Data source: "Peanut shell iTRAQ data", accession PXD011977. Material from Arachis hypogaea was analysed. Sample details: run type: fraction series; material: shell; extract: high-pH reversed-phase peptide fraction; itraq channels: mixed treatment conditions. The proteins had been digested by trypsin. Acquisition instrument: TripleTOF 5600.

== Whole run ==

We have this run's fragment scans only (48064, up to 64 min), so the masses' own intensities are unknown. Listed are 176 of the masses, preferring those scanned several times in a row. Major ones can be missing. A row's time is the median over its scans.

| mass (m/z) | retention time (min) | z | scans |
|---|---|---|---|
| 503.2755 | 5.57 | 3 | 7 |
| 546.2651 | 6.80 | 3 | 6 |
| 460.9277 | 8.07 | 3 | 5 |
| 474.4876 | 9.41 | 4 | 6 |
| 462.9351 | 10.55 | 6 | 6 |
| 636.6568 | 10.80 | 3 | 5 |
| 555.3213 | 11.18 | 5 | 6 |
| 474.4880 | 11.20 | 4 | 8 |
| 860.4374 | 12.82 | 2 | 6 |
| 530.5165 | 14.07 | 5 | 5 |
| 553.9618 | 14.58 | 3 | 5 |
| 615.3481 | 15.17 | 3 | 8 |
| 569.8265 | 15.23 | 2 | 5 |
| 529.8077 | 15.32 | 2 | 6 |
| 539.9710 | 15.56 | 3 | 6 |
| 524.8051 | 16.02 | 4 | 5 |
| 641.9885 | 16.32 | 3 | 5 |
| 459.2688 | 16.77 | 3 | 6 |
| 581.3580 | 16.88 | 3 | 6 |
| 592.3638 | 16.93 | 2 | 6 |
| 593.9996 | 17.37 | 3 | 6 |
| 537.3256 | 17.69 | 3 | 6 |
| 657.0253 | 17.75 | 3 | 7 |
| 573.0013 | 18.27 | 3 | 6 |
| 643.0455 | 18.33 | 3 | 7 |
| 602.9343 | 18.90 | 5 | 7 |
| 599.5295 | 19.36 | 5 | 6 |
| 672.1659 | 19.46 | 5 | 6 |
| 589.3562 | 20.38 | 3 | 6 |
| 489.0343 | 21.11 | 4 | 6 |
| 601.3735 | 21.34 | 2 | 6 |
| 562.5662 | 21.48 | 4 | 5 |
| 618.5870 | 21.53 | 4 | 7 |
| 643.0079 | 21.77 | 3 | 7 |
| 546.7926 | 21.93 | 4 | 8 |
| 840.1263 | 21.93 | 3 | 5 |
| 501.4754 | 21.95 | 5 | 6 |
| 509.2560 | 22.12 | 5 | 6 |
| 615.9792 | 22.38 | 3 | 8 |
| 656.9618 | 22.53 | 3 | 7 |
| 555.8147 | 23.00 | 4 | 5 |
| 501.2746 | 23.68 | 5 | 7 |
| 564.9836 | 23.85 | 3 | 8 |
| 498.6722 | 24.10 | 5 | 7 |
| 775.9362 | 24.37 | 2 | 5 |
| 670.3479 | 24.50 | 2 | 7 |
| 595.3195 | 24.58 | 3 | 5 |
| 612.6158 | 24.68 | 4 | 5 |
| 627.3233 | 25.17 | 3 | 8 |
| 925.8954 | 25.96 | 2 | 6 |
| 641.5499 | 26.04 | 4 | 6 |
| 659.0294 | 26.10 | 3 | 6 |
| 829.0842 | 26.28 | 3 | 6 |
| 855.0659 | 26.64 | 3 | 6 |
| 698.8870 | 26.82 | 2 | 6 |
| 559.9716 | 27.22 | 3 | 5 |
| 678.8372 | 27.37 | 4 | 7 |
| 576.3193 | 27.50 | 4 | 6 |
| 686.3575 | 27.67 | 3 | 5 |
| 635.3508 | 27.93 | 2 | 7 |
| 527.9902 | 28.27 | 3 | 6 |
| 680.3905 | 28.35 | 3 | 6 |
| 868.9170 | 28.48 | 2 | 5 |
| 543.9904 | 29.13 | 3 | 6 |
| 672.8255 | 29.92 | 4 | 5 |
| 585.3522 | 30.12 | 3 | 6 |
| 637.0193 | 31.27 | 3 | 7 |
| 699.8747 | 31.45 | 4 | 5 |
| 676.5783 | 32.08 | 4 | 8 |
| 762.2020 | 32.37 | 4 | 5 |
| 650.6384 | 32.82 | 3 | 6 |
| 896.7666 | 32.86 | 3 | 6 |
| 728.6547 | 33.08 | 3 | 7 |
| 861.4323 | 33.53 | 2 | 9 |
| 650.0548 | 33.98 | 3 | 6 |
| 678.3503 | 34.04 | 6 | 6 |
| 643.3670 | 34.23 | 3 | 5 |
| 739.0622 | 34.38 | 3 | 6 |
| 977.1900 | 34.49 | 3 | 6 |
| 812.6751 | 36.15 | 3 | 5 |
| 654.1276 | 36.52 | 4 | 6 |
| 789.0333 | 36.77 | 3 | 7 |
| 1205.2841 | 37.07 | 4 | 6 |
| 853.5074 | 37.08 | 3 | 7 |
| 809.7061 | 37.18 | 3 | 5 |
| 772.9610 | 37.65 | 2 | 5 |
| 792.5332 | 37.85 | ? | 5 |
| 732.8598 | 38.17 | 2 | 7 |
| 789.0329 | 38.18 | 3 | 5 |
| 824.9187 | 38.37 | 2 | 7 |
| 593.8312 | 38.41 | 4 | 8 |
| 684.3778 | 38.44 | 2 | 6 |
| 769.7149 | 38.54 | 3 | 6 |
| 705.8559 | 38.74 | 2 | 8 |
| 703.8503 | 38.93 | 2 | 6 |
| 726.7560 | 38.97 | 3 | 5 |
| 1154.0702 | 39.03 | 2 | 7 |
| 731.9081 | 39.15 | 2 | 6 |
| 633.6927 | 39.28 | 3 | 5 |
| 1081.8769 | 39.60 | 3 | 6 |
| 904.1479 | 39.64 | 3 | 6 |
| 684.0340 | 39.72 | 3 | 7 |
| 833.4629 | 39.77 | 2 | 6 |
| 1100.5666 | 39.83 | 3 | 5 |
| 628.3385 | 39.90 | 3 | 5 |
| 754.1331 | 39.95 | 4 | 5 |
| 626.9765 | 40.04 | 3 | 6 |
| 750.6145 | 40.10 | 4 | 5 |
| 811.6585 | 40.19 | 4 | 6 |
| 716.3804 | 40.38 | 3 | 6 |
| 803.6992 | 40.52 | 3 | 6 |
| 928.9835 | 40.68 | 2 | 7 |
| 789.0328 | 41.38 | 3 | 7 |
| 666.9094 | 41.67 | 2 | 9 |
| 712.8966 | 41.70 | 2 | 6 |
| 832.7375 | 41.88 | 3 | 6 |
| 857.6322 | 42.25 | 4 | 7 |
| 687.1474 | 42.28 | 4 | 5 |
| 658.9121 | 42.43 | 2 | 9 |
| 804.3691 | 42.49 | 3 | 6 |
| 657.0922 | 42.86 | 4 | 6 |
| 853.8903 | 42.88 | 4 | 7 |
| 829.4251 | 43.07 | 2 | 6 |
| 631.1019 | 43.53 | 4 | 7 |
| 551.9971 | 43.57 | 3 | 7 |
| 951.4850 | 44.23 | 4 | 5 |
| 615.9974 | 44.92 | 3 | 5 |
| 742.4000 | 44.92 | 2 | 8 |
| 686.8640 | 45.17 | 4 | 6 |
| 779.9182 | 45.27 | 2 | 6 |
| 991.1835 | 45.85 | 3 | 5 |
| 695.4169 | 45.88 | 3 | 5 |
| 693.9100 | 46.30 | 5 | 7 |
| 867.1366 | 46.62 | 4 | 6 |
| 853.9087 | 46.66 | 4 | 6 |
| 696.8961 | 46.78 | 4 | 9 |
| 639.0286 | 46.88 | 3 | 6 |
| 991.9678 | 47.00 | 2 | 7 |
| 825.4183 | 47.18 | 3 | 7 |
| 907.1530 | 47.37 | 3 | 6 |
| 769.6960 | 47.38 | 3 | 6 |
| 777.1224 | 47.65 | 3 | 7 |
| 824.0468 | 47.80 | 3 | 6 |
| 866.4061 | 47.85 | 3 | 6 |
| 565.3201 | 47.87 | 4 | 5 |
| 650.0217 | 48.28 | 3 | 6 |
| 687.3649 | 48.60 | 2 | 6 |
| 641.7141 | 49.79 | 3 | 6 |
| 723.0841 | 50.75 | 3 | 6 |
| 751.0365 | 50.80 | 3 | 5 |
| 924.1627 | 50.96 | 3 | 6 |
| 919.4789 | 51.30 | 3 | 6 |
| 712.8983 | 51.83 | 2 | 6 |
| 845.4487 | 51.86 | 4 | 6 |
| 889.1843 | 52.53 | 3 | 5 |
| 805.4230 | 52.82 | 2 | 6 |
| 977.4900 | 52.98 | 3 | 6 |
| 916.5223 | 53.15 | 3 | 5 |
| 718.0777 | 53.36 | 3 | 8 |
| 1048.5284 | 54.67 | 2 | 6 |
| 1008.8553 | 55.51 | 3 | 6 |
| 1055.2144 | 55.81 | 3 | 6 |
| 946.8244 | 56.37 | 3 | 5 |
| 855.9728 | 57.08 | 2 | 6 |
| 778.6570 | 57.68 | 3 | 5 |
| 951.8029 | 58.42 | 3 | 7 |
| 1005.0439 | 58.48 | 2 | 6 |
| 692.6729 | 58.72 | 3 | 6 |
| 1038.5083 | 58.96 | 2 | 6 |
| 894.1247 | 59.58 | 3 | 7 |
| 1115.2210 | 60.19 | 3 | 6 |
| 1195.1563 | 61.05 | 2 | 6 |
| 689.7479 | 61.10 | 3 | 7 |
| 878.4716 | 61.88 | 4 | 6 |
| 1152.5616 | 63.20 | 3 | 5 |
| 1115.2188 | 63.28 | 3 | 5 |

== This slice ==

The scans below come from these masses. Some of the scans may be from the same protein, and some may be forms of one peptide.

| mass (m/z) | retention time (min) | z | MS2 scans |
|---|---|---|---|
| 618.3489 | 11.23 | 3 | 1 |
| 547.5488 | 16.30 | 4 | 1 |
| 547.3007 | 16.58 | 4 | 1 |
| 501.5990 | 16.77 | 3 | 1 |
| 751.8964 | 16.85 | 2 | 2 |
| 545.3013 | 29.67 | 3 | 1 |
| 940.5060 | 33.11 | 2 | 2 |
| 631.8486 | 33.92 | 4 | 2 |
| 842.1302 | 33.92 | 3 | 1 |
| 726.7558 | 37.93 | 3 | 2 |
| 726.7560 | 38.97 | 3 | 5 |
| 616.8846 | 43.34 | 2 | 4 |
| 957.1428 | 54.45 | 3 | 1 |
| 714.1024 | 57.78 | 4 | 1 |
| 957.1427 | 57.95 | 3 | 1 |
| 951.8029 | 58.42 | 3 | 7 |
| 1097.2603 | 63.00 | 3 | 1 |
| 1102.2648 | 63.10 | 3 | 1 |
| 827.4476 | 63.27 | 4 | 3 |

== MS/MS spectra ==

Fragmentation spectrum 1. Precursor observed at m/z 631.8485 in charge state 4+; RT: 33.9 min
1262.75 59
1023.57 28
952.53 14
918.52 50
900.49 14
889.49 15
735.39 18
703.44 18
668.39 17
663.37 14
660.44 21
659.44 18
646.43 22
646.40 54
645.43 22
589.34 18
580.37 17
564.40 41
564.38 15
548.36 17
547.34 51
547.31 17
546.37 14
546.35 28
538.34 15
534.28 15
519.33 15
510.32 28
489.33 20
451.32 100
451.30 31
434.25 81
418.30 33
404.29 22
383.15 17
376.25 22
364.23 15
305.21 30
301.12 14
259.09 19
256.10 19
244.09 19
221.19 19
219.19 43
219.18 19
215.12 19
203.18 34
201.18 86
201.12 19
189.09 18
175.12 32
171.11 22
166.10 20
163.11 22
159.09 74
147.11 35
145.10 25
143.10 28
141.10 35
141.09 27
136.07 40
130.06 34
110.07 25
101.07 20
Proposed peptides:
1. [+304.2054]-ELVGSQIAGDQVAN[+0.9840]SWIK[+304.2054]: 0.75
Source protein: Aminopeptidase (Ahy_A07g033251, A0A445C8Y0), if the peptide is right
Ion assignments: immonium Q at 101.07; immonium W at 159.09; internal-AGD at 244.09; b1 at 434.25; y1 at 451.32; b2 at 547.34; y2 at 564.40; b3 at 646.40; b4 at 703.44; b6 at 918.52; y5 at 952.53; y6 at 1023.57

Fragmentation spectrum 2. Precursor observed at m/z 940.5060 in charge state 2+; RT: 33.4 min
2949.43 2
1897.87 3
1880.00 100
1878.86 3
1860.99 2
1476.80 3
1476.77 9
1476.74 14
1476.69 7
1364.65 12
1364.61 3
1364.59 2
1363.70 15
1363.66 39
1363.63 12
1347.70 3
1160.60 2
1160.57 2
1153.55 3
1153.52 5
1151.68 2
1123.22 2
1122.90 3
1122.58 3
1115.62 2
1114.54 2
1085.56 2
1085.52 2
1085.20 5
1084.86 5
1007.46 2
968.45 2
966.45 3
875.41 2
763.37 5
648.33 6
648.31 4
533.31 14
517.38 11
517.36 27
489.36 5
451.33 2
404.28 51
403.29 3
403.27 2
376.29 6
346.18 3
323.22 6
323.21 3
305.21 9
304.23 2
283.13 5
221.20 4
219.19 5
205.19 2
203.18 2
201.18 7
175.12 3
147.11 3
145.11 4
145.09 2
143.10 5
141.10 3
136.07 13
Proposed peptides: unidentified

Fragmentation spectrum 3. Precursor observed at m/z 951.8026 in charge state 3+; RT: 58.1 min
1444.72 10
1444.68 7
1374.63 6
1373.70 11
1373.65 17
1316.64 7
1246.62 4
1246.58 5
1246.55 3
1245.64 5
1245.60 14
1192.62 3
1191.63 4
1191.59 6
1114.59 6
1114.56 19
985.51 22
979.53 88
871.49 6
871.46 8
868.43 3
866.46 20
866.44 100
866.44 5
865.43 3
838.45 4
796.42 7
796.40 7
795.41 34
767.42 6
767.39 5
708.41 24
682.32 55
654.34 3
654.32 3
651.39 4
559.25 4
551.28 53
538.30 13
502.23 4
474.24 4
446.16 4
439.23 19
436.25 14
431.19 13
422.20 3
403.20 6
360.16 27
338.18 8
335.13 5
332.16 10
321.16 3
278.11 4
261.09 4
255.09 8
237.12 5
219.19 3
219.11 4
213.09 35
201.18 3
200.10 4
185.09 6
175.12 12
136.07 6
Proposed peptides:
1. [+304.2054]-MDMIAIPDFAAGAMENYGLVTYR: 0.99
Source protein: Aminopeptidase (Ahy_A07g033251, A0A445C8Y0)
Ion assignments: immonium Y at 136.07; y1 at 175.12; internal-PD-CO at 185.09; internal-AAG at 200.10; internal-PD at 213.09; internal-FA at 219.11; internal-ME at 261.09; internal-NY at 278.11; y2-NH3 at 321.16; internal-NYG at 335.13; y2 at 338.18; internal-PDF at 360.16; y3-NH3 at 422.20; internal-PDFA at 431.19; b1 at 436.25; y3 at 439.23; internal-PDFAA at 502.23; y4 at 538.30; b2 at 551.28; internal-PDFAAG at 559.25; y5 at 651.39; a3 at 654.32; b3 at 682.32; y6 at 708.41; b4 at 795.41; b5 at 866.44; y7 at 871.46; b6 at 979.53; y8 at 985.51; y9 at 1114.56; b8 at 1191.59; y10 at 1245.60; y11 at 1316.64; y12 at 1373.65; y13 at 1444.68

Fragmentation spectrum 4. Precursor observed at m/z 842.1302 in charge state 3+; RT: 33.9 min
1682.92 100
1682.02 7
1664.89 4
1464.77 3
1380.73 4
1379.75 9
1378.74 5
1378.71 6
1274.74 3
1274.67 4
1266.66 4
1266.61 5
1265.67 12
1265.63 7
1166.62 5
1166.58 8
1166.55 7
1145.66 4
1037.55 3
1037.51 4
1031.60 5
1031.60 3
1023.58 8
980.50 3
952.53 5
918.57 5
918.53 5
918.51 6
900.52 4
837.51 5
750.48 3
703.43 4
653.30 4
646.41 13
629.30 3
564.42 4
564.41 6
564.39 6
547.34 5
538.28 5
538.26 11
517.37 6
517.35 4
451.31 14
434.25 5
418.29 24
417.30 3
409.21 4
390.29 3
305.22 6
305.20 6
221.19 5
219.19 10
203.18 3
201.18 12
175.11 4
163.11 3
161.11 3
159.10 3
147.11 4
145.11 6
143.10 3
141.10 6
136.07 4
Proposed peptides:
1. [+304.2054]-ELVGSQIAGDQVAN[+0.9840]SWIK[+304.2054]: 0.98
Source protein: Aminopeptidase (Ahy_A07g033251, A0A445C8Y0)
Ion assignments: cleaved tag at 305.22; b1 at 434.25; y1 at 451.31; b2 at 547.34; y2 at 564.41; b3 at 646.41; b4 at 703.43; y3 at 750.48; y4 at 837.51; b6-H2O at 900.52; b6 at 918.53; y5 at 952.53; y6 at 1023.58; b7 at 1031.60; y17-NH3^2+ at 1037.55; b10 at 1274.67

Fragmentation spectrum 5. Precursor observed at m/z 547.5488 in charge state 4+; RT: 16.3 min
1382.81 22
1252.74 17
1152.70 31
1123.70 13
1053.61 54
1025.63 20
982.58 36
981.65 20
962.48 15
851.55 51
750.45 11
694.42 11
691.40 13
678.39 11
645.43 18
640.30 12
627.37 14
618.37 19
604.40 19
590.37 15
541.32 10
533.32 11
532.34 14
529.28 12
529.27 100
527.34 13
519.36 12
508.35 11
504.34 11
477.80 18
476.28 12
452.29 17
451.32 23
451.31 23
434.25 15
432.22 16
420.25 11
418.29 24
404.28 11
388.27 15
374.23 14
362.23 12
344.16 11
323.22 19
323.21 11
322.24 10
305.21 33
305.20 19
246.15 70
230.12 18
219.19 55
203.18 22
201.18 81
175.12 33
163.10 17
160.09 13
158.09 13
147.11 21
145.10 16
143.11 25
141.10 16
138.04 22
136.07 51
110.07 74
Proposed peptides:
1. [+304.2054]-K[+304.2054]NMAVTQFEPADAR at M+1: 0.95
Source protein: Aminopeptidase (Ahy_A07g033251, A0A445C8Y0)
Ion assignments: y1-NH3 at 158.09; y1 at 175.12; y2 at 246.15; cleaved tag at 305.21; y3-NH3 at 344.16; y4 at 432.22; y5 at 529.27; b6-H2O^2+ at 618.37; b6^2+ at 627.37; y6-H2O at 640.30; b7^2+ at 691.40; b2 at 851.55; b3 at 982.58; a4 at 1025.63; b4 at 1053.61; b5 at 1152.70

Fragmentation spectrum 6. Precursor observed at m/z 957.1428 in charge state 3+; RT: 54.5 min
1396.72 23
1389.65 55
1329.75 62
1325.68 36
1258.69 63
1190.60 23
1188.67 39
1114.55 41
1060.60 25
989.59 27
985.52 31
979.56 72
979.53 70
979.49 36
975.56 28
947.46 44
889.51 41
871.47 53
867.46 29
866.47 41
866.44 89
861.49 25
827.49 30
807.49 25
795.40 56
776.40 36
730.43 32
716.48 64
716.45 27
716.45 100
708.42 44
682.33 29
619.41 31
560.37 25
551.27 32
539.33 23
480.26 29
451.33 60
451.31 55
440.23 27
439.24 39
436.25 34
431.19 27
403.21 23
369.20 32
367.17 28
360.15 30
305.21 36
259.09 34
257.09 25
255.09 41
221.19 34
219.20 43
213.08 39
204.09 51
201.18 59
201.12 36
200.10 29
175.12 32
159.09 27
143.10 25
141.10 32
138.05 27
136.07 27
Relative to scan 3, the neutral mass is about 16.02 Da heavier. Recurring here: that scan's b5, b6, y1, y3, y6, y7, y8 and y9. Moved by the same mass: scan 3's y12 to 1389.65.
Proposed peptides:
1. [+304.2054]-MDMIAIPDFAAGAM[+15.9949]ENYGLVTYR: 0.90
Source protein: Aminopeptidase (Ahy_A07g033251, A0A445C8Y0)
Ion assignments: y1 at 175.12; internal-AAG at 200.10; cleaved tag at 305.21; internal-PDF at 360.15; internal-DMIA at 431.19; b1 at 436.25; y3 at 439.24; b2 at 551.27; b3 at 682.33; y6 at 708.42; b4 at 795.40; b5 at 866.44; y7 at 871.47; b6 at 979.53; y8 at 985.52; y9 at 1114.55; y12 at 1389.65

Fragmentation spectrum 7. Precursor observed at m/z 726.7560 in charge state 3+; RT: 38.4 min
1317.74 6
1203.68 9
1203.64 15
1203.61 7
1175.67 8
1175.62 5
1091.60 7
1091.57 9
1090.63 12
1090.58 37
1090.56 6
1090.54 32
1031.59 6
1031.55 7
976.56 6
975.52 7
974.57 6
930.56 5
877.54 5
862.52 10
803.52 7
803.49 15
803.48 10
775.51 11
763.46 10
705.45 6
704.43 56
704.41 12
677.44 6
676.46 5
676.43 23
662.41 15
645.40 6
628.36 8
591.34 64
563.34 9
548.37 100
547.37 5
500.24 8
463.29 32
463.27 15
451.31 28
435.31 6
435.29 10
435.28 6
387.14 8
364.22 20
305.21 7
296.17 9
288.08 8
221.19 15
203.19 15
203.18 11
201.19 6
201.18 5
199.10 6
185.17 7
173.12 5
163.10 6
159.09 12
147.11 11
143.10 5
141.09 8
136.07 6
Proposed peptides:
1. [+304.2054]-LPFLVTLN[+0.9840]PNDTPK[+304.2054]: 0.65
Source protein: Tuberculostearic acid methyltransferase (DS421_19g661060, A0A6B9VA64), if the peptide is right
Ion assignments: cleaved tag at 305.21; y1 at 451.31; y2 at 548.37; b3 at 662.41; y6 at 975.52; y7 at 1090.56; y8 at 1203.64

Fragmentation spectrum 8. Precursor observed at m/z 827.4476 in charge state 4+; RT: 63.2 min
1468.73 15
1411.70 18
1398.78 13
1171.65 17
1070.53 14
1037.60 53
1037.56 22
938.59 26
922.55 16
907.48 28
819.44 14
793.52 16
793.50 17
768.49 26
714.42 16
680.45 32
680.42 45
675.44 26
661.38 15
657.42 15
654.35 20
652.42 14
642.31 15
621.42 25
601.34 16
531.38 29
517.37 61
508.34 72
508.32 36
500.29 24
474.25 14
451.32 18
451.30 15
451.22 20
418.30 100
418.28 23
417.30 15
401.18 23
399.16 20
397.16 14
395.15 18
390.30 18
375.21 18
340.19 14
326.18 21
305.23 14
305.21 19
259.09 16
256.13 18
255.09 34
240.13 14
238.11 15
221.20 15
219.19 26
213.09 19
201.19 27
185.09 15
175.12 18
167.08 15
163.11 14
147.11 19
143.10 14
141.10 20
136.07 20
Proposed peptides:
1. [+304.2054]-ILGSLSDTPDPDLVLEVLNFM[+15.9949]LTPEVR at M+3: 0.55
2. [+304.2054]-ILGSLSDTPDPDLVLEVLN[+0.9840]FM[+15.9949]LTPEVR at M+2: 0.05
The extra dalton could be deamidation or an isotope peak.
Source protein: Aminopeptidase (Ahy_A07g033251, A0A445C8Y0), if the peptide is right
Ion assignments (top candidate): y1 at 175.12; a1 at 390.30; b1 at 418.30; y4 at 500.29; b2 at 531.38; y5 at 601.34; b4-H2O at 657.42; b4 at 675.44; y6 at 714.42

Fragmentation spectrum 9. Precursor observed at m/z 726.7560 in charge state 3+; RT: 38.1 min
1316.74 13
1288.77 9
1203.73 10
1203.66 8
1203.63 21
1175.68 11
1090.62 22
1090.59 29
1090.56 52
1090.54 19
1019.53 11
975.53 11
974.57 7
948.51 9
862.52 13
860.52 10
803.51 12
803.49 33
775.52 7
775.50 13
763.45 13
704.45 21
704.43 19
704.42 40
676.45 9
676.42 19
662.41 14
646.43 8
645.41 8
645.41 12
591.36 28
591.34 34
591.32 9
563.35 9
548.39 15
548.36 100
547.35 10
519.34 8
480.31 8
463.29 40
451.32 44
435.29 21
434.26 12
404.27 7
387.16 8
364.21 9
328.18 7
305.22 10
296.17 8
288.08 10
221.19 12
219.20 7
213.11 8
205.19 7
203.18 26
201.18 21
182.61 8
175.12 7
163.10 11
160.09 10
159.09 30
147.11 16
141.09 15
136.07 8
Proposed peptides:
1. [+304.2054]-LPFLVTLN[+0.9840]PNDTPK[+304.2054]: 0.95
Source protein: Tuberculostearic acid methyltransferase (DS421_19g661060, A0A6B9VA64)
Ion assignments: y1 at 451.32; y2 at 548.36; b3 at 662.41; b4 at 775.50; y6 at 975.53; y7 at 1090.56; y8 at 1203.66; b8 at 1203.73

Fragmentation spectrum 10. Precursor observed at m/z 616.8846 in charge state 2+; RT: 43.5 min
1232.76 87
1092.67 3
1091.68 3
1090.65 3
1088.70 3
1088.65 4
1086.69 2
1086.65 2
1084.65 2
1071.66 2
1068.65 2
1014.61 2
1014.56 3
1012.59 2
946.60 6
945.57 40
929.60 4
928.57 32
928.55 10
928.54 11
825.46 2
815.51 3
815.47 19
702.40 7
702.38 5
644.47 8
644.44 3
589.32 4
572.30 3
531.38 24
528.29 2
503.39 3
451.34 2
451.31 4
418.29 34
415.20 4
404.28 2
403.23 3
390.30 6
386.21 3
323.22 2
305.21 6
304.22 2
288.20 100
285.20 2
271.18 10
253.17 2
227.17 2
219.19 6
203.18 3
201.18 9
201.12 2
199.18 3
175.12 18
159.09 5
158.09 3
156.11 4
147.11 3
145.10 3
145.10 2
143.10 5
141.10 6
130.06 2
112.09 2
Proposed peptides:
1. [+304.2054]-LIIWDLR: 0.40
2. [+304.2054]-LLIWDLR: 0.40
The sequence fits with Ile and with Leu.
Source protein: HMA domain-containing protein (Ahy_A03g016412, A0A445E352)
Ion assignments (top candidate): immonium R-NH3 at 112.09; y1-NH3 at 158.09; immonium W at 159.09; y1 at 175.12; internal-II-CO at 199.18; internal-II at 227.17; y2-NH3 at 271.18; y2 at 288.20; cleaved tag at 305.21; y3-NH3 at 386.21; a1 at 390.30; y3 at 403.23; internal-IWD at 415.20; b1 at 418.29; a2 at 503.39; b2 at 531.38; y4 at 589.32; b3 at 644.47; y5 at 702.40; y6 at 815.47; b5 at 945.57; prec at 1232.76

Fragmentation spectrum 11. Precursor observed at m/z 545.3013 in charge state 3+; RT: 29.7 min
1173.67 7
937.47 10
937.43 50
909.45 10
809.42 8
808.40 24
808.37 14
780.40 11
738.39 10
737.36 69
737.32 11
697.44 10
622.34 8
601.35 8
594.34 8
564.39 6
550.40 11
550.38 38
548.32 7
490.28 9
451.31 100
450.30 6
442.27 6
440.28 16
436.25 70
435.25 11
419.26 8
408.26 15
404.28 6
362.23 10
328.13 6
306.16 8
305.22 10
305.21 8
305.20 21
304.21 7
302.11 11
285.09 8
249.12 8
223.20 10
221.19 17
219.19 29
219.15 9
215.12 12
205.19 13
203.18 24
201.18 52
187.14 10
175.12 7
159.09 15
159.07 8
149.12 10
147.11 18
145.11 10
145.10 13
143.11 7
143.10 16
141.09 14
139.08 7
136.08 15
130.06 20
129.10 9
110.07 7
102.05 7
Proposed peptides:
1. [+304.2054]-MWDAEFVK[+304.2054]: 0.99
Source protein: SKP1-like protein (Ahy_B01g051516, A0A445AM25)
Ion assignments: immonium E at 102.05; immonium W at 159.09; cleaved tag at 305.21; a1 at 408.26; b1 at 436.25; y1 at 451.31; y2 at 550.38; a2 at 594.34; b2 at 622.34; y3 at 697.44; b3 at 737.36; a4 at 780.40; b4 at 808.40; b5 at 937.43

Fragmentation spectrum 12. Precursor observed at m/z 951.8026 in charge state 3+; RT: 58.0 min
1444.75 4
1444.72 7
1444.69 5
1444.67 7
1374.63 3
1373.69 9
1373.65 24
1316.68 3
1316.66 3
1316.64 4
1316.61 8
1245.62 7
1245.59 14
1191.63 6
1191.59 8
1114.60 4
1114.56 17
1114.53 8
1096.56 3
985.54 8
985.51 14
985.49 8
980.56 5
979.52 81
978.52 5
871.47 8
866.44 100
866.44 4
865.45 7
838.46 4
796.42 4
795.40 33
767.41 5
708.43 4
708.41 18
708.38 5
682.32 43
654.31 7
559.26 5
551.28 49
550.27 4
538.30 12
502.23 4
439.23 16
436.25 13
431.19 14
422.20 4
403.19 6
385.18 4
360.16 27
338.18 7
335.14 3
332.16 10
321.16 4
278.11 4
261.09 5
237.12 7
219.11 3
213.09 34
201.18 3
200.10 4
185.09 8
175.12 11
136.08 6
The same precursor as scan 3 and at about the same time. Recurring here: that scan's y6, y7, y8, y9, y10, y11, y12 and y13.
Proposed peptides:
1. [+304.2054]-MDMIAIPDFAAGAMENYGLVTYR: 0.99
Source protein: Aminopeptidase (Ahy_A07g033251, A0A445C8Y0)
Ion assignments: immonium Y at 136.08; y1 at 175.12; internal-AAG at 200.10; internal-PD at 213.09; internal-FA at 219.11; internal-ME at 261.09; internal-NY at 278.11; y2-NH3 at 321.16; y2 at 338.18; internal-DMI at 360.16; y3-NH3 at 422.20; internal-DMIA at 431.19; b1 at 436.25; y3 at 439.23; internal-PDFAA at 502.23; y4 at 538.30; b2 at 551.28; internal-PDFAAG at 559.26; a3 at 654.31; b3 at 682.32; y6 at 708.41; a4 at 767.41; b4 at 795.40; b5 at 866.44; y7 at 871.47; b6 at 979.52; y18-H2O^2+ at 985.49; y8 at 985.51; y9-H2O at 1096.56; y9 at 1114.56; b8 at 1191.59; y10 at 1245.59; y11 at 1316.64; y12 at 1373.65; y13 at 1444.69

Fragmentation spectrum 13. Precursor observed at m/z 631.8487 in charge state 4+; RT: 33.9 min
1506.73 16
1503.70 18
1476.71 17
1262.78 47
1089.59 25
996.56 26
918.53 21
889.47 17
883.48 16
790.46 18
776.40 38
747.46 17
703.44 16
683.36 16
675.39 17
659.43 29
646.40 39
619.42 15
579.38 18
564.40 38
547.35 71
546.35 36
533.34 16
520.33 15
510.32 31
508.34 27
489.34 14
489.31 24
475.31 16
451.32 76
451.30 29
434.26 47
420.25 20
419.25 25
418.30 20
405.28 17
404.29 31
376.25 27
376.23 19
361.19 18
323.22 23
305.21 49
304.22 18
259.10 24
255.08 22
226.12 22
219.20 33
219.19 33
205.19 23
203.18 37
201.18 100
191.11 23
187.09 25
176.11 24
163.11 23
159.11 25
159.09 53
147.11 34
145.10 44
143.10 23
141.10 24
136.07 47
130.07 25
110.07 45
Proposed peptides:
1. [+304.2054]-ELVGSQIAGDQVAN[+0.9840]SWIK[+304.2054]: 0.50
2. [+304.2054]-ELVGSQIAGDQ[+0.9840]VANSWIK[+304.2054]: 0.20
3. [+304.2054]-ELVGSQIAGDQVANSWIK[+304.2054] at M+1: 0.10
Source protein: Aminopeptidase (Ahy_A07g033251, A0A445C8Y0), if the peptide is right
Ion assignments (top candidate): immonium W at 159.09; b1 at 434.26; y1 at 451.32; y2 at 564.40; b3 at 646.40; y9^2+ at 683.36; b4 at 703.44; b5 at 790.46; b6 at 918.53

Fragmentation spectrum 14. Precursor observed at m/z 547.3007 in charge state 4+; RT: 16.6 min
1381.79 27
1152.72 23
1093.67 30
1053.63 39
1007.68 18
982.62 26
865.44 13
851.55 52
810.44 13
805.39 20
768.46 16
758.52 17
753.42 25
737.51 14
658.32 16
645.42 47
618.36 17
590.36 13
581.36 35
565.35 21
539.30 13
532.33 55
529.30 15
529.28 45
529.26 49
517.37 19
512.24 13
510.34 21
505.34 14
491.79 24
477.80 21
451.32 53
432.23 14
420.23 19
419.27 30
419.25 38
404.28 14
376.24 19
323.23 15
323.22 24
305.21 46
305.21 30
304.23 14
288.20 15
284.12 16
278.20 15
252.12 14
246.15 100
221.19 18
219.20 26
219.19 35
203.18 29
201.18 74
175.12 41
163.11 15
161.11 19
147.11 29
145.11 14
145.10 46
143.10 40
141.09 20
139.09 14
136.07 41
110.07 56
Proposed peptides:
1. [+304.2054]-K[+304.2054]NMAVTQFEPADAR: 0.99
Source protein: Aminopeptidase (Ahy_A07g033251, A0A445C8Y0)
Ion assignments: y1 at 175.12; y2 at 246.15; cleaved tag at 305.21; y5-NH3 at 512.24; y5 at 529.26; y6 at 658.32; b1 at 737.51; y7 at 805.39; b2 at 851.55; b4 at 1053.63; b5 at 1152.72; b7 at 1381.79

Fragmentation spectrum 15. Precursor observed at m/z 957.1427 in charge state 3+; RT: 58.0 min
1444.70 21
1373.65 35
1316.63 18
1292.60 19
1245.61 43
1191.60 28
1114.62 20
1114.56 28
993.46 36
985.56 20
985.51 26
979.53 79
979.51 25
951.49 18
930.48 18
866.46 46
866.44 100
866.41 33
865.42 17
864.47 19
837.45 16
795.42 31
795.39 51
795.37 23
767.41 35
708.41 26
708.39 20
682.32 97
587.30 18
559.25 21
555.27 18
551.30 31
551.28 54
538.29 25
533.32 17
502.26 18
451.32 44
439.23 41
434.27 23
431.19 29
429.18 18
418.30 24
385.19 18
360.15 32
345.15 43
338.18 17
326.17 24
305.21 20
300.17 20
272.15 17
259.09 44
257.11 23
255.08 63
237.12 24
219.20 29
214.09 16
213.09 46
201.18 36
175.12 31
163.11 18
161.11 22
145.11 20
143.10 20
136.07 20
The same precursor as scan 6, but 4 min later. The peaks in common include that scan's b3, b4, b5, b6, y1, y6, y8 and y9.
Proposed peptides:
1. [+304.2054]-MDMIAIPDFAAGAM[+15.9949]ENYGLVTYR: 0.80
2. [+304.2054]-MDMIAIP[+15.9949]DFAAGAMENYGLVTYR: 0.05
These differ only in where the modification sits.
Source protein: Aminopeptidase (Ahy_A07g033251, A0A445C8Y0)
Ion assignments (top candidate): immonium Y at 136.07; y1 at 175.12; cleaved tag at 305.21; y2 at 338.18; internal-PDF at 360.15; internal-DMIA at 431.19; y3 at 439.23; y4 at 538.29; b2 at 551.28; internal-PDFAAG at 559.25; b3 at 682.32; y6 at 708.41; b4 at 795.39; b5 at 866.44; b6 at 979.53; y8 at 985.51; y18-H2O^2+ at 993.46; y9 at 1114.56; b8 at 1191.60

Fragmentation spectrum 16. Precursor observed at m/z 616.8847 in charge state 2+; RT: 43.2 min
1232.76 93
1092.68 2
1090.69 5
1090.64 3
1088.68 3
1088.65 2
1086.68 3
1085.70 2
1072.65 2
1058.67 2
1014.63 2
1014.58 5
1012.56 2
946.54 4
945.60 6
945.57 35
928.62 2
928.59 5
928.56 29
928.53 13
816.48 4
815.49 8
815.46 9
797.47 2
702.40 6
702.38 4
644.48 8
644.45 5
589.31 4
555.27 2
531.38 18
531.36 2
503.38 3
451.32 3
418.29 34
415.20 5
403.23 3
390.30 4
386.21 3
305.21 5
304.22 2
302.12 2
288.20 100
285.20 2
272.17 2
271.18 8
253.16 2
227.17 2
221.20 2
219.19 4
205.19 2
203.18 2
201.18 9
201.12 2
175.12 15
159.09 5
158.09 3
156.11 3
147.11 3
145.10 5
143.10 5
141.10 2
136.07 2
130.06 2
Proposed peptides:
1. [+304.2054]-LIIWDLR: 0.35
2. [+304.2054]-LLIWDLR: 0.35
The sequence fits with Ile and with Leu.
Source protein: HMA domain-containing protein (Ahy_A03g016412, A0A445E352), if the peptide is right
Ion assignments (top candidate): immonium W at 159.09; y1 at 175.12; y2-NH3 at 271.18; y2 at 288.20; cleaved tag at 305.21; y3-NH3 at 386.21; a1 at 390.30; y3 at 403.23; internal-IWD at 415.20; b1 at 418.29; b2 at 531.38; y4 at 589.31; b3 at 644.48; y5 at 702.40; y6-H2O at 797.47; y6 at 815.46; b5 at 945.57; b6 at 1058.67; prec at 1232.76

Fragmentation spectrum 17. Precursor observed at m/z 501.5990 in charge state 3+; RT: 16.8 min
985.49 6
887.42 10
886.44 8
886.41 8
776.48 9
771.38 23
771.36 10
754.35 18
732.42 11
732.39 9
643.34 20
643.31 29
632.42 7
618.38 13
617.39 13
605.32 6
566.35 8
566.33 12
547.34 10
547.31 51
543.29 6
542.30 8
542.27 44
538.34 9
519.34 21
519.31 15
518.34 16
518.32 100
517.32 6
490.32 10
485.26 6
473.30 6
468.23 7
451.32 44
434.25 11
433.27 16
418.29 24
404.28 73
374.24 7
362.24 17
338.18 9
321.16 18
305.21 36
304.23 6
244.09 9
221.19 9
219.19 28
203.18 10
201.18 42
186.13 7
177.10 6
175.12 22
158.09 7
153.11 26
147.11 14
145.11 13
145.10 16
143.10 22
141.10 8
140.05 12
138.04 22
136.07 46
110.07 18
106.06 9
Proposed peptides:
1. [+304.2054]-VNVDQTGFYR: 0.99
Source protein: Aminopeptidase (Ahy_A07g033251, A0A445C8Y0)
Ion assignments: immonium Y at 136.07; y1-NH3 at 158.09; y1 at 175.12; cleaved tag at 305.21; y2-NH3 at 321.16; y2 at 338.18; b1 at 404.28; y3-NH3 at 468.23; y3 at 485.26; a2 at 490.32; b2 at 518.32; y4 at 542.27; b3 at 617.39; y5 at 643.31; b4 at 732.42; y6-NH3 at 754.35; y6 at 771.38; y7 at 886.41

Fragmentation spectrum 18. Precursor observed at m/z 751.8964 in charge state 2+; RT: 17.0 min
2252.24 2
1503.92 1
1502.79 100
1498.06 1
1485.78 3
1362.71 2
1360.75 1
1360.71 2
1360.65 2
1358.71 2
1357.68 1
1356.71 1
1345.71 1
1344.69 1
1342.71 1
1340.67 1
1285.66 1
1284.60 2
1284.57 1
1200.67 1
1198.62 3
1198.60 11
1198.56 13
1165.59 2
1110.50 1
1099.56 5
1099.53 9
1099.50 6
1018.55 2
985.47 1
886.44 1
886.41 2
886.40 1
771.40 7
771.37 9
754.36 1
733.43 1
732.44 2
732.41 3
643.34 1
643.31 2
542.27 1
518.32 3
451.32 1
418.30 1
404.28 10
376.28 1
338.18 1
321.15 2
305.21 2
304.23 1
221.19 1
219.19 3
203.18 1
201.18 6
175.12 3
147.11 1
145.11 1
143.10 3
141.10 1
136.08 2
Same neutral mass as scan 17, at another charge and at about the same time. Shared peaks include scan 17's b2, b4, y1, y2, y4, y5, y6 and y7.
Proposed peptides:
1. [+304.2054]-VNVDQTGFYR: 0.99
Source protein: Aminopeptidase (Ahy_A07g033251, A0A445C8Y0)
Ion assignments: immonium Y at 136.08; y1 at 175.12; cleaved tag at 305.21; y2-NH3 at 321.15; y2 at 338.18; a1 at 376.28; b1 at 404.28; b2 at 518.32; y4 at 542.27; y5 at 643.31; b4 at 732.41; y6-NH3 at 754.36; y6 at 771.37; y7 at 886.41; y8 at 985.47; b7 at 1018.55; y9 at 1099.53; b8 at 1165.59; prec at 1502.79

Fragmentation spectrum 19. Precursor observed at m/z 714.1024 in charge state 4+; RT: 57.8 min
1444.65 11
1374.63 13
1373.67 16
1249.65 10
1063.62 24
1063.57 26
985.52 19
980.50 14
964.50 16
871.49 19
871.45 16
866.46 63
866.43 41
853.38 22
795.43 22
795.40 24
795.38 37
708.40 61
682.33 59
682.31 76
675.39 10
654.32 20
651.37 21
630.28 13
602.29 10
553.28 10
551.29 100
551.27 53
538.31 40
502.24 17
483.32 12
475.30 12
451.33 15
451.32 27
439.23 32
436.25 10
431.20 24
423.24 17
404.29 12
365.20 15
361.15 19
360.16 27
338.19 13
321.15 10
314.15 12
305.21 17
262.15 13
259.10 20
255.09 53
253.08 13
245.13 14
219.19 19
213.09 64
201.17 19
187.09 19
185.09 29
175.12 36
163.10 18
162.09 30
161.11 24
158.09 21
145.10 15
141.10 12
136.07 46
The same neutral mass as scan 3, at another charge and at about the same time. The peaks in common include scan 3's y1, y3, y4, y5, y6, y7, y8 and y12.
Proposed peptides:
1. [+304.2054]-MDMIAIPDFAAGAMENYGLVTYR: 0.99
Source protein: Aminopeptidase (Ahy_A07g033251, A0A445C8Y0)
Ion assignments: immonium Y at 136.07; y1-NH3 at 158.09; y1 at 175.12; y2-NH3 at 321.15; internal-DMIA at 431.20; b1 at 436.25; y3 at 439.23; y4 at 538.31; b2 at 551.29; y5 at 651.37; a3 at 654.32; b3 at 682.33; y6 at 708.40; b4 at 795.40; b5 at 866.43; y7 at 871.45; y8 at 985.52; y12 at 1373.67

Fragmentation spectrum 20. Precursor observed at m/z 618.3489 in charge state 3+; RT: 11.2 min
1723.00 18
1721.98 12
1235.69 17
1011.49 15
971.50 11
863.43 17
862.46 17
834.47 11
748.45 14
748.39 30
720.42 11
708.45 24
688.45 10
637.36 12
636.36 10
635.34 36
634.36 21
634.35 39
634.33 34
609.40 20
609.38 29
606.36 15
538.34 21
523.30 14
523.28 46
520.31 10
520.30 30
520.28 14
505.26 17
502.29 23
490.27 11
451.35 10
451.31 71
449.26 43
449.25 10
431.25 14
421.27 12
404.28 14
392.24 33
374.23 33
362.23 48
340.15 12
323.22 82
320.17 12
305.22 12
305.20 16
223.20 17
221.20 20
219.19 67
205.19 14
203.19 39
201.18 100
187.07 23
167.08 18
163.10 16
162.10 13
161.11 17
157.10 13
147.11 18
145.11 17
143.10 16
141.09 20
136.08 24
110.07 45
Proposed peptides:
1. [+304.2054]-SMPQNPSVVASK[+304.2054]: 0.99
Source protein: HMA domain-containing protein (Ahy_A03g016412, A0A445E352)
Ion assignments: b1 at 392.24; y1 at 451.31; b2-H2O at 505.26; b2 at 523.28; y2 at 538.34; y3 at 609.38; y4 at 708.45; b4 at 748.39

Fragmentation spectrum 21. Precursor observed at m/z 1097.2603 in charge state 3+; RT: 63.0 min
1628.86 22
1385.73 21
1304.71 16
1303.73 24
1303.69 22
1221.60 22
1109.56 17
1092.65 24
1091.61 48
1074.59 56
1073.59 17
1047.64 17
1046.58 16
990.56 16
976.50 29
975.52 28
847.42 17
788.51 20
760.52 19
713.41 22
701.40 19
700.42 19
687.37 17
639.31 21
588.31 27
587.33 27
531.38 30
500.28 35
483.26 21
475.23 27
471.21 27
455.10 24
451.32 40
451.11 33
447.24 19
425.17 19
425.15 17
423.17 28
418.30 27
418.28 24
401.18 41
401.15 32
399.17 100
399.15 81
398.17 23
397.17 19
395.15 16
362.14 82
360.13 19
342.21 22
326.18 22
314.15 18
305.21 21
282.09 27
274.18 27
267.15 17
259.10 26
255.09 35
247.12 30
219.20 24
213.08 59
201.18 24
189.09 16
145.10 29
Proposed peptides:
1. [+304.2054]-ILGSLSDTPDPDLVLEVLNFM[+15.9949]LSPEVR: 0.90
Source protein: a variant or close relative of Aminopeptidase (Ahy_A07g033251, A0A445C8Y0)
Ion assignments: cleaved tag at 305.21; b1 at 418.30; y4-NH3 at 483.26; y4 at 500.28; b2 at 531.38; a5 at 760.52; b5 at 788.51; y7 at 847.42; y8-H2O at 976.50; b7 at 990.56; b8-H2O at 1073.59; b8 at 1091.61; y10 at 1221.60; b10 at 1303.69; y12-CH4SO at 1385.73; b13 at 1628.86

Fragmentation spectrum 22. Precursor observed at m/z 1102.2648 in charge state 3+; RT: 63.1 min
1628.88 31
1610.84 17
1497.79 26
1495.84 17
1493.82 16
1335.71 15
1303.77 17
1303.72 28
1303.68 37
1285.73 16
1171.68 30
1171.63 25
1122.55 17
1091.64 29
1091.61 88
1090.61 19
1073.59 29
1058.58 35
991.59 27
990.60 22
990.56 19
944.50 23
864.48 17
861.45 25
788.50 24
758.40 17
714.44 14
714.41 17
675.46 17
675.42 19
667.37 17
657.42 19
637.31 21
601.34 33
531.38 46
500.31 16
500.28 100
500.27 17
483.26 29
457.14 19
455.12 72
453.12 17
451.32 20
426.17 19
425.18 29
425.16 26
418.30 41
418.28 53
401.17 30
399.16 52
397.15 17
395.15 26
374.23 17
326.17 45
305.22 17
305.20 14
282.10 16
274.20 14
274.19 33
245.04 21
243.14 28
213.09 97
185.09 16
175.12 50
Proposed peptides:
1. [+304.2054]-ILGSLSDTPDPDLVLEVLNFM[+15.9949]LTPEVR at M+1: 0.95
Source protein: Aminopeptidase (Ahy_A07g033251, A0A445C8Y0)
Ion assignments: y1 at 175.12; y2 at 274.19; internal-PDL at 326.17; internal-SDTP at 401.17; b1 at 418.30; y4-NH3 at 483.26; y4 at 500.28; b2 at 531.38; y5 at 601.34; b4-H2O at 657.42; internal-PDLVLE at 667.37; y6 at 714.41; y7 at 861.45; b7 at 990.56; b8-H2O at 1073.59; b8 at 1091.61; y9 at 1122.55; b10 at 1303.72; b12-H2O at 1497.79; b13-H2O at 1610.84; b13 at 1628.88

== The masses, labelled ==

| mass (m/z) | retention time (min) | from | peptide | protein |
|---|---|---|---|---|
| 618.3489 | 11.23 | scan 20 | [+304.2054]-SMPQNPSVVASK[+304.2054] | HMA domain-containing protein (A0A445E352) |
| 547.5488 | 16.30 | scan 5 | [+304.2054]-K[+304.2054]NMAVTQFEPADAR at M+1 | Aminopeptidase (A0A445C8Y0) |
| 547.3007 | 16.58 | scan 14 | [+304.2054]-K[+304.2054]NMAVTQFEPADAR | Aminopeptidase (A0A445C8Y0) |
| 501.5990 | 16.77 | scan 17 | [+304.2054]-VNVDQTGFYR | Aminopeptidase (A0A445C8Y0) |
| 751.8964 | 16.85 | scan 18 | [+304.2054]-VNVDQTGFYR | Aminopeptidase (A0A445C8Y0) |
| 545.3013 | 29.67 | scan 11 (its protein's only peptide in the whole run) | [+304.2054]-MWDAEFVK[+304.2054] | SKP1-like protein (A0A445AM25) (rests on one peptide) |
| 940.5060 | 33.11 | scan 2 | no label | - |
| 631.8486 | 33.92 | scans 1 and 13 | [+304.2054]-ELVGSQIAGDQVAN[+0.9840]SWIK[+304.2054] (uncertain) | Aminopeptidase (A0A445C8Y0), if the peptide is right |
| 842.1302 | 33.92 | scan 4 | [+304.2054]-ELVGSQIAGDQVAN[+0.9840]SWIK[+304.2054] | Aminopeptidase (A0A445C8Y0) |
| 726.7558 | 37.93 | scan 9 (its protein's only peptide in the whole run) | [+304.2054]-LPFLVTLN[+0.9840]PNDTPK[+304.2054] | Tuberculostearic acid methyltransferase (A0A6B9VA64) (rests on one peptide) |
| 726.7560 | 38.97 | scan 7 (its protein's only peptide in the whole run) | [+304.2054]-LPFLVTLN[+0.9840]PNDTPK[+304.2054] (uncertain) | Tuberculostearic acid methyltransferase (A0A6B9VA64), if the peptide is right (rests on one peptide) |
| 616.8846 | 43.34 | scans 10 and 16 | [+304.2054]-LIIWDLR (I or L uncertain) | HMA domain-containing protein (A0A445E352) |
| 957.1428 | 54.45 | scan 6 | [+304.2054]-MDMIAIPDFAAGAM[+15.9949]ENYGLVTYR | Aminopeptidase (A0A445C8Y0) |
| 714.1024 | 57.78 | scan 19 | [+304.2054]-MDMIAIPDFAAGAMENYGLVTYR | Aminopeptidase (A0A445C8Y0) |
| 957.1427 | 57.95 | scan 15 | [+304.2054]-MDMIAIPDFAAGAM[+15.9949]ENYGLVTYR (site uncertain) | Aminopeptidase (A0A445C8Y0) |
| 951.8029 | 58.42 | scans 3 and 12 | [+304.2054]-MDMIAIPDFAAGAMENYGLVTYR | Aminopeptidase (A0A445C8Y0) |
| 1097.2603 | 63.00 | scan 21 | [+304.2054]-ILGSLSDTPDPDLVLEVLNFM[+15.9949]LSPEVR | a variant or close relative of Aminopeptidase (A0A445C8Y0) |
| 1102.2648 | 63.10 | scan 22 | [+304.2054]-ILGSLSDTPDPDLVLEVLNFM[+15.9949]LTPEVR at M+1 | Aminopeptidase (A0A445C8Y0) |
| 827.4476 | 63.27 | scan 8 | [+304.2054]-ILGSLSDTPDPDLVLEVLNFM[+15.9949]LTPEVR at M+3 (uncertain) | Aminopeptidase (A0A445C8Y0), if the peptide is right |

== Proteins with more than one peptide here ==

- Scans 3, 4, 5, 6, 12, 14, 15, 17, 18, 19, 21 and 22: 6 peptides of Aminopeptidase (Ahy_A07g033251, A0A445C8Y0) or of its close relatives. Scans 1, 8 and 13 may belong here too.
- Scans 10 and 20: 2 peptides of HMA domain-containing protein (Ahy_A03g016412, A0A445E352). These scans cover residues 317-328 and 435-441 of its 605 residues. Scan 16 may belong here too.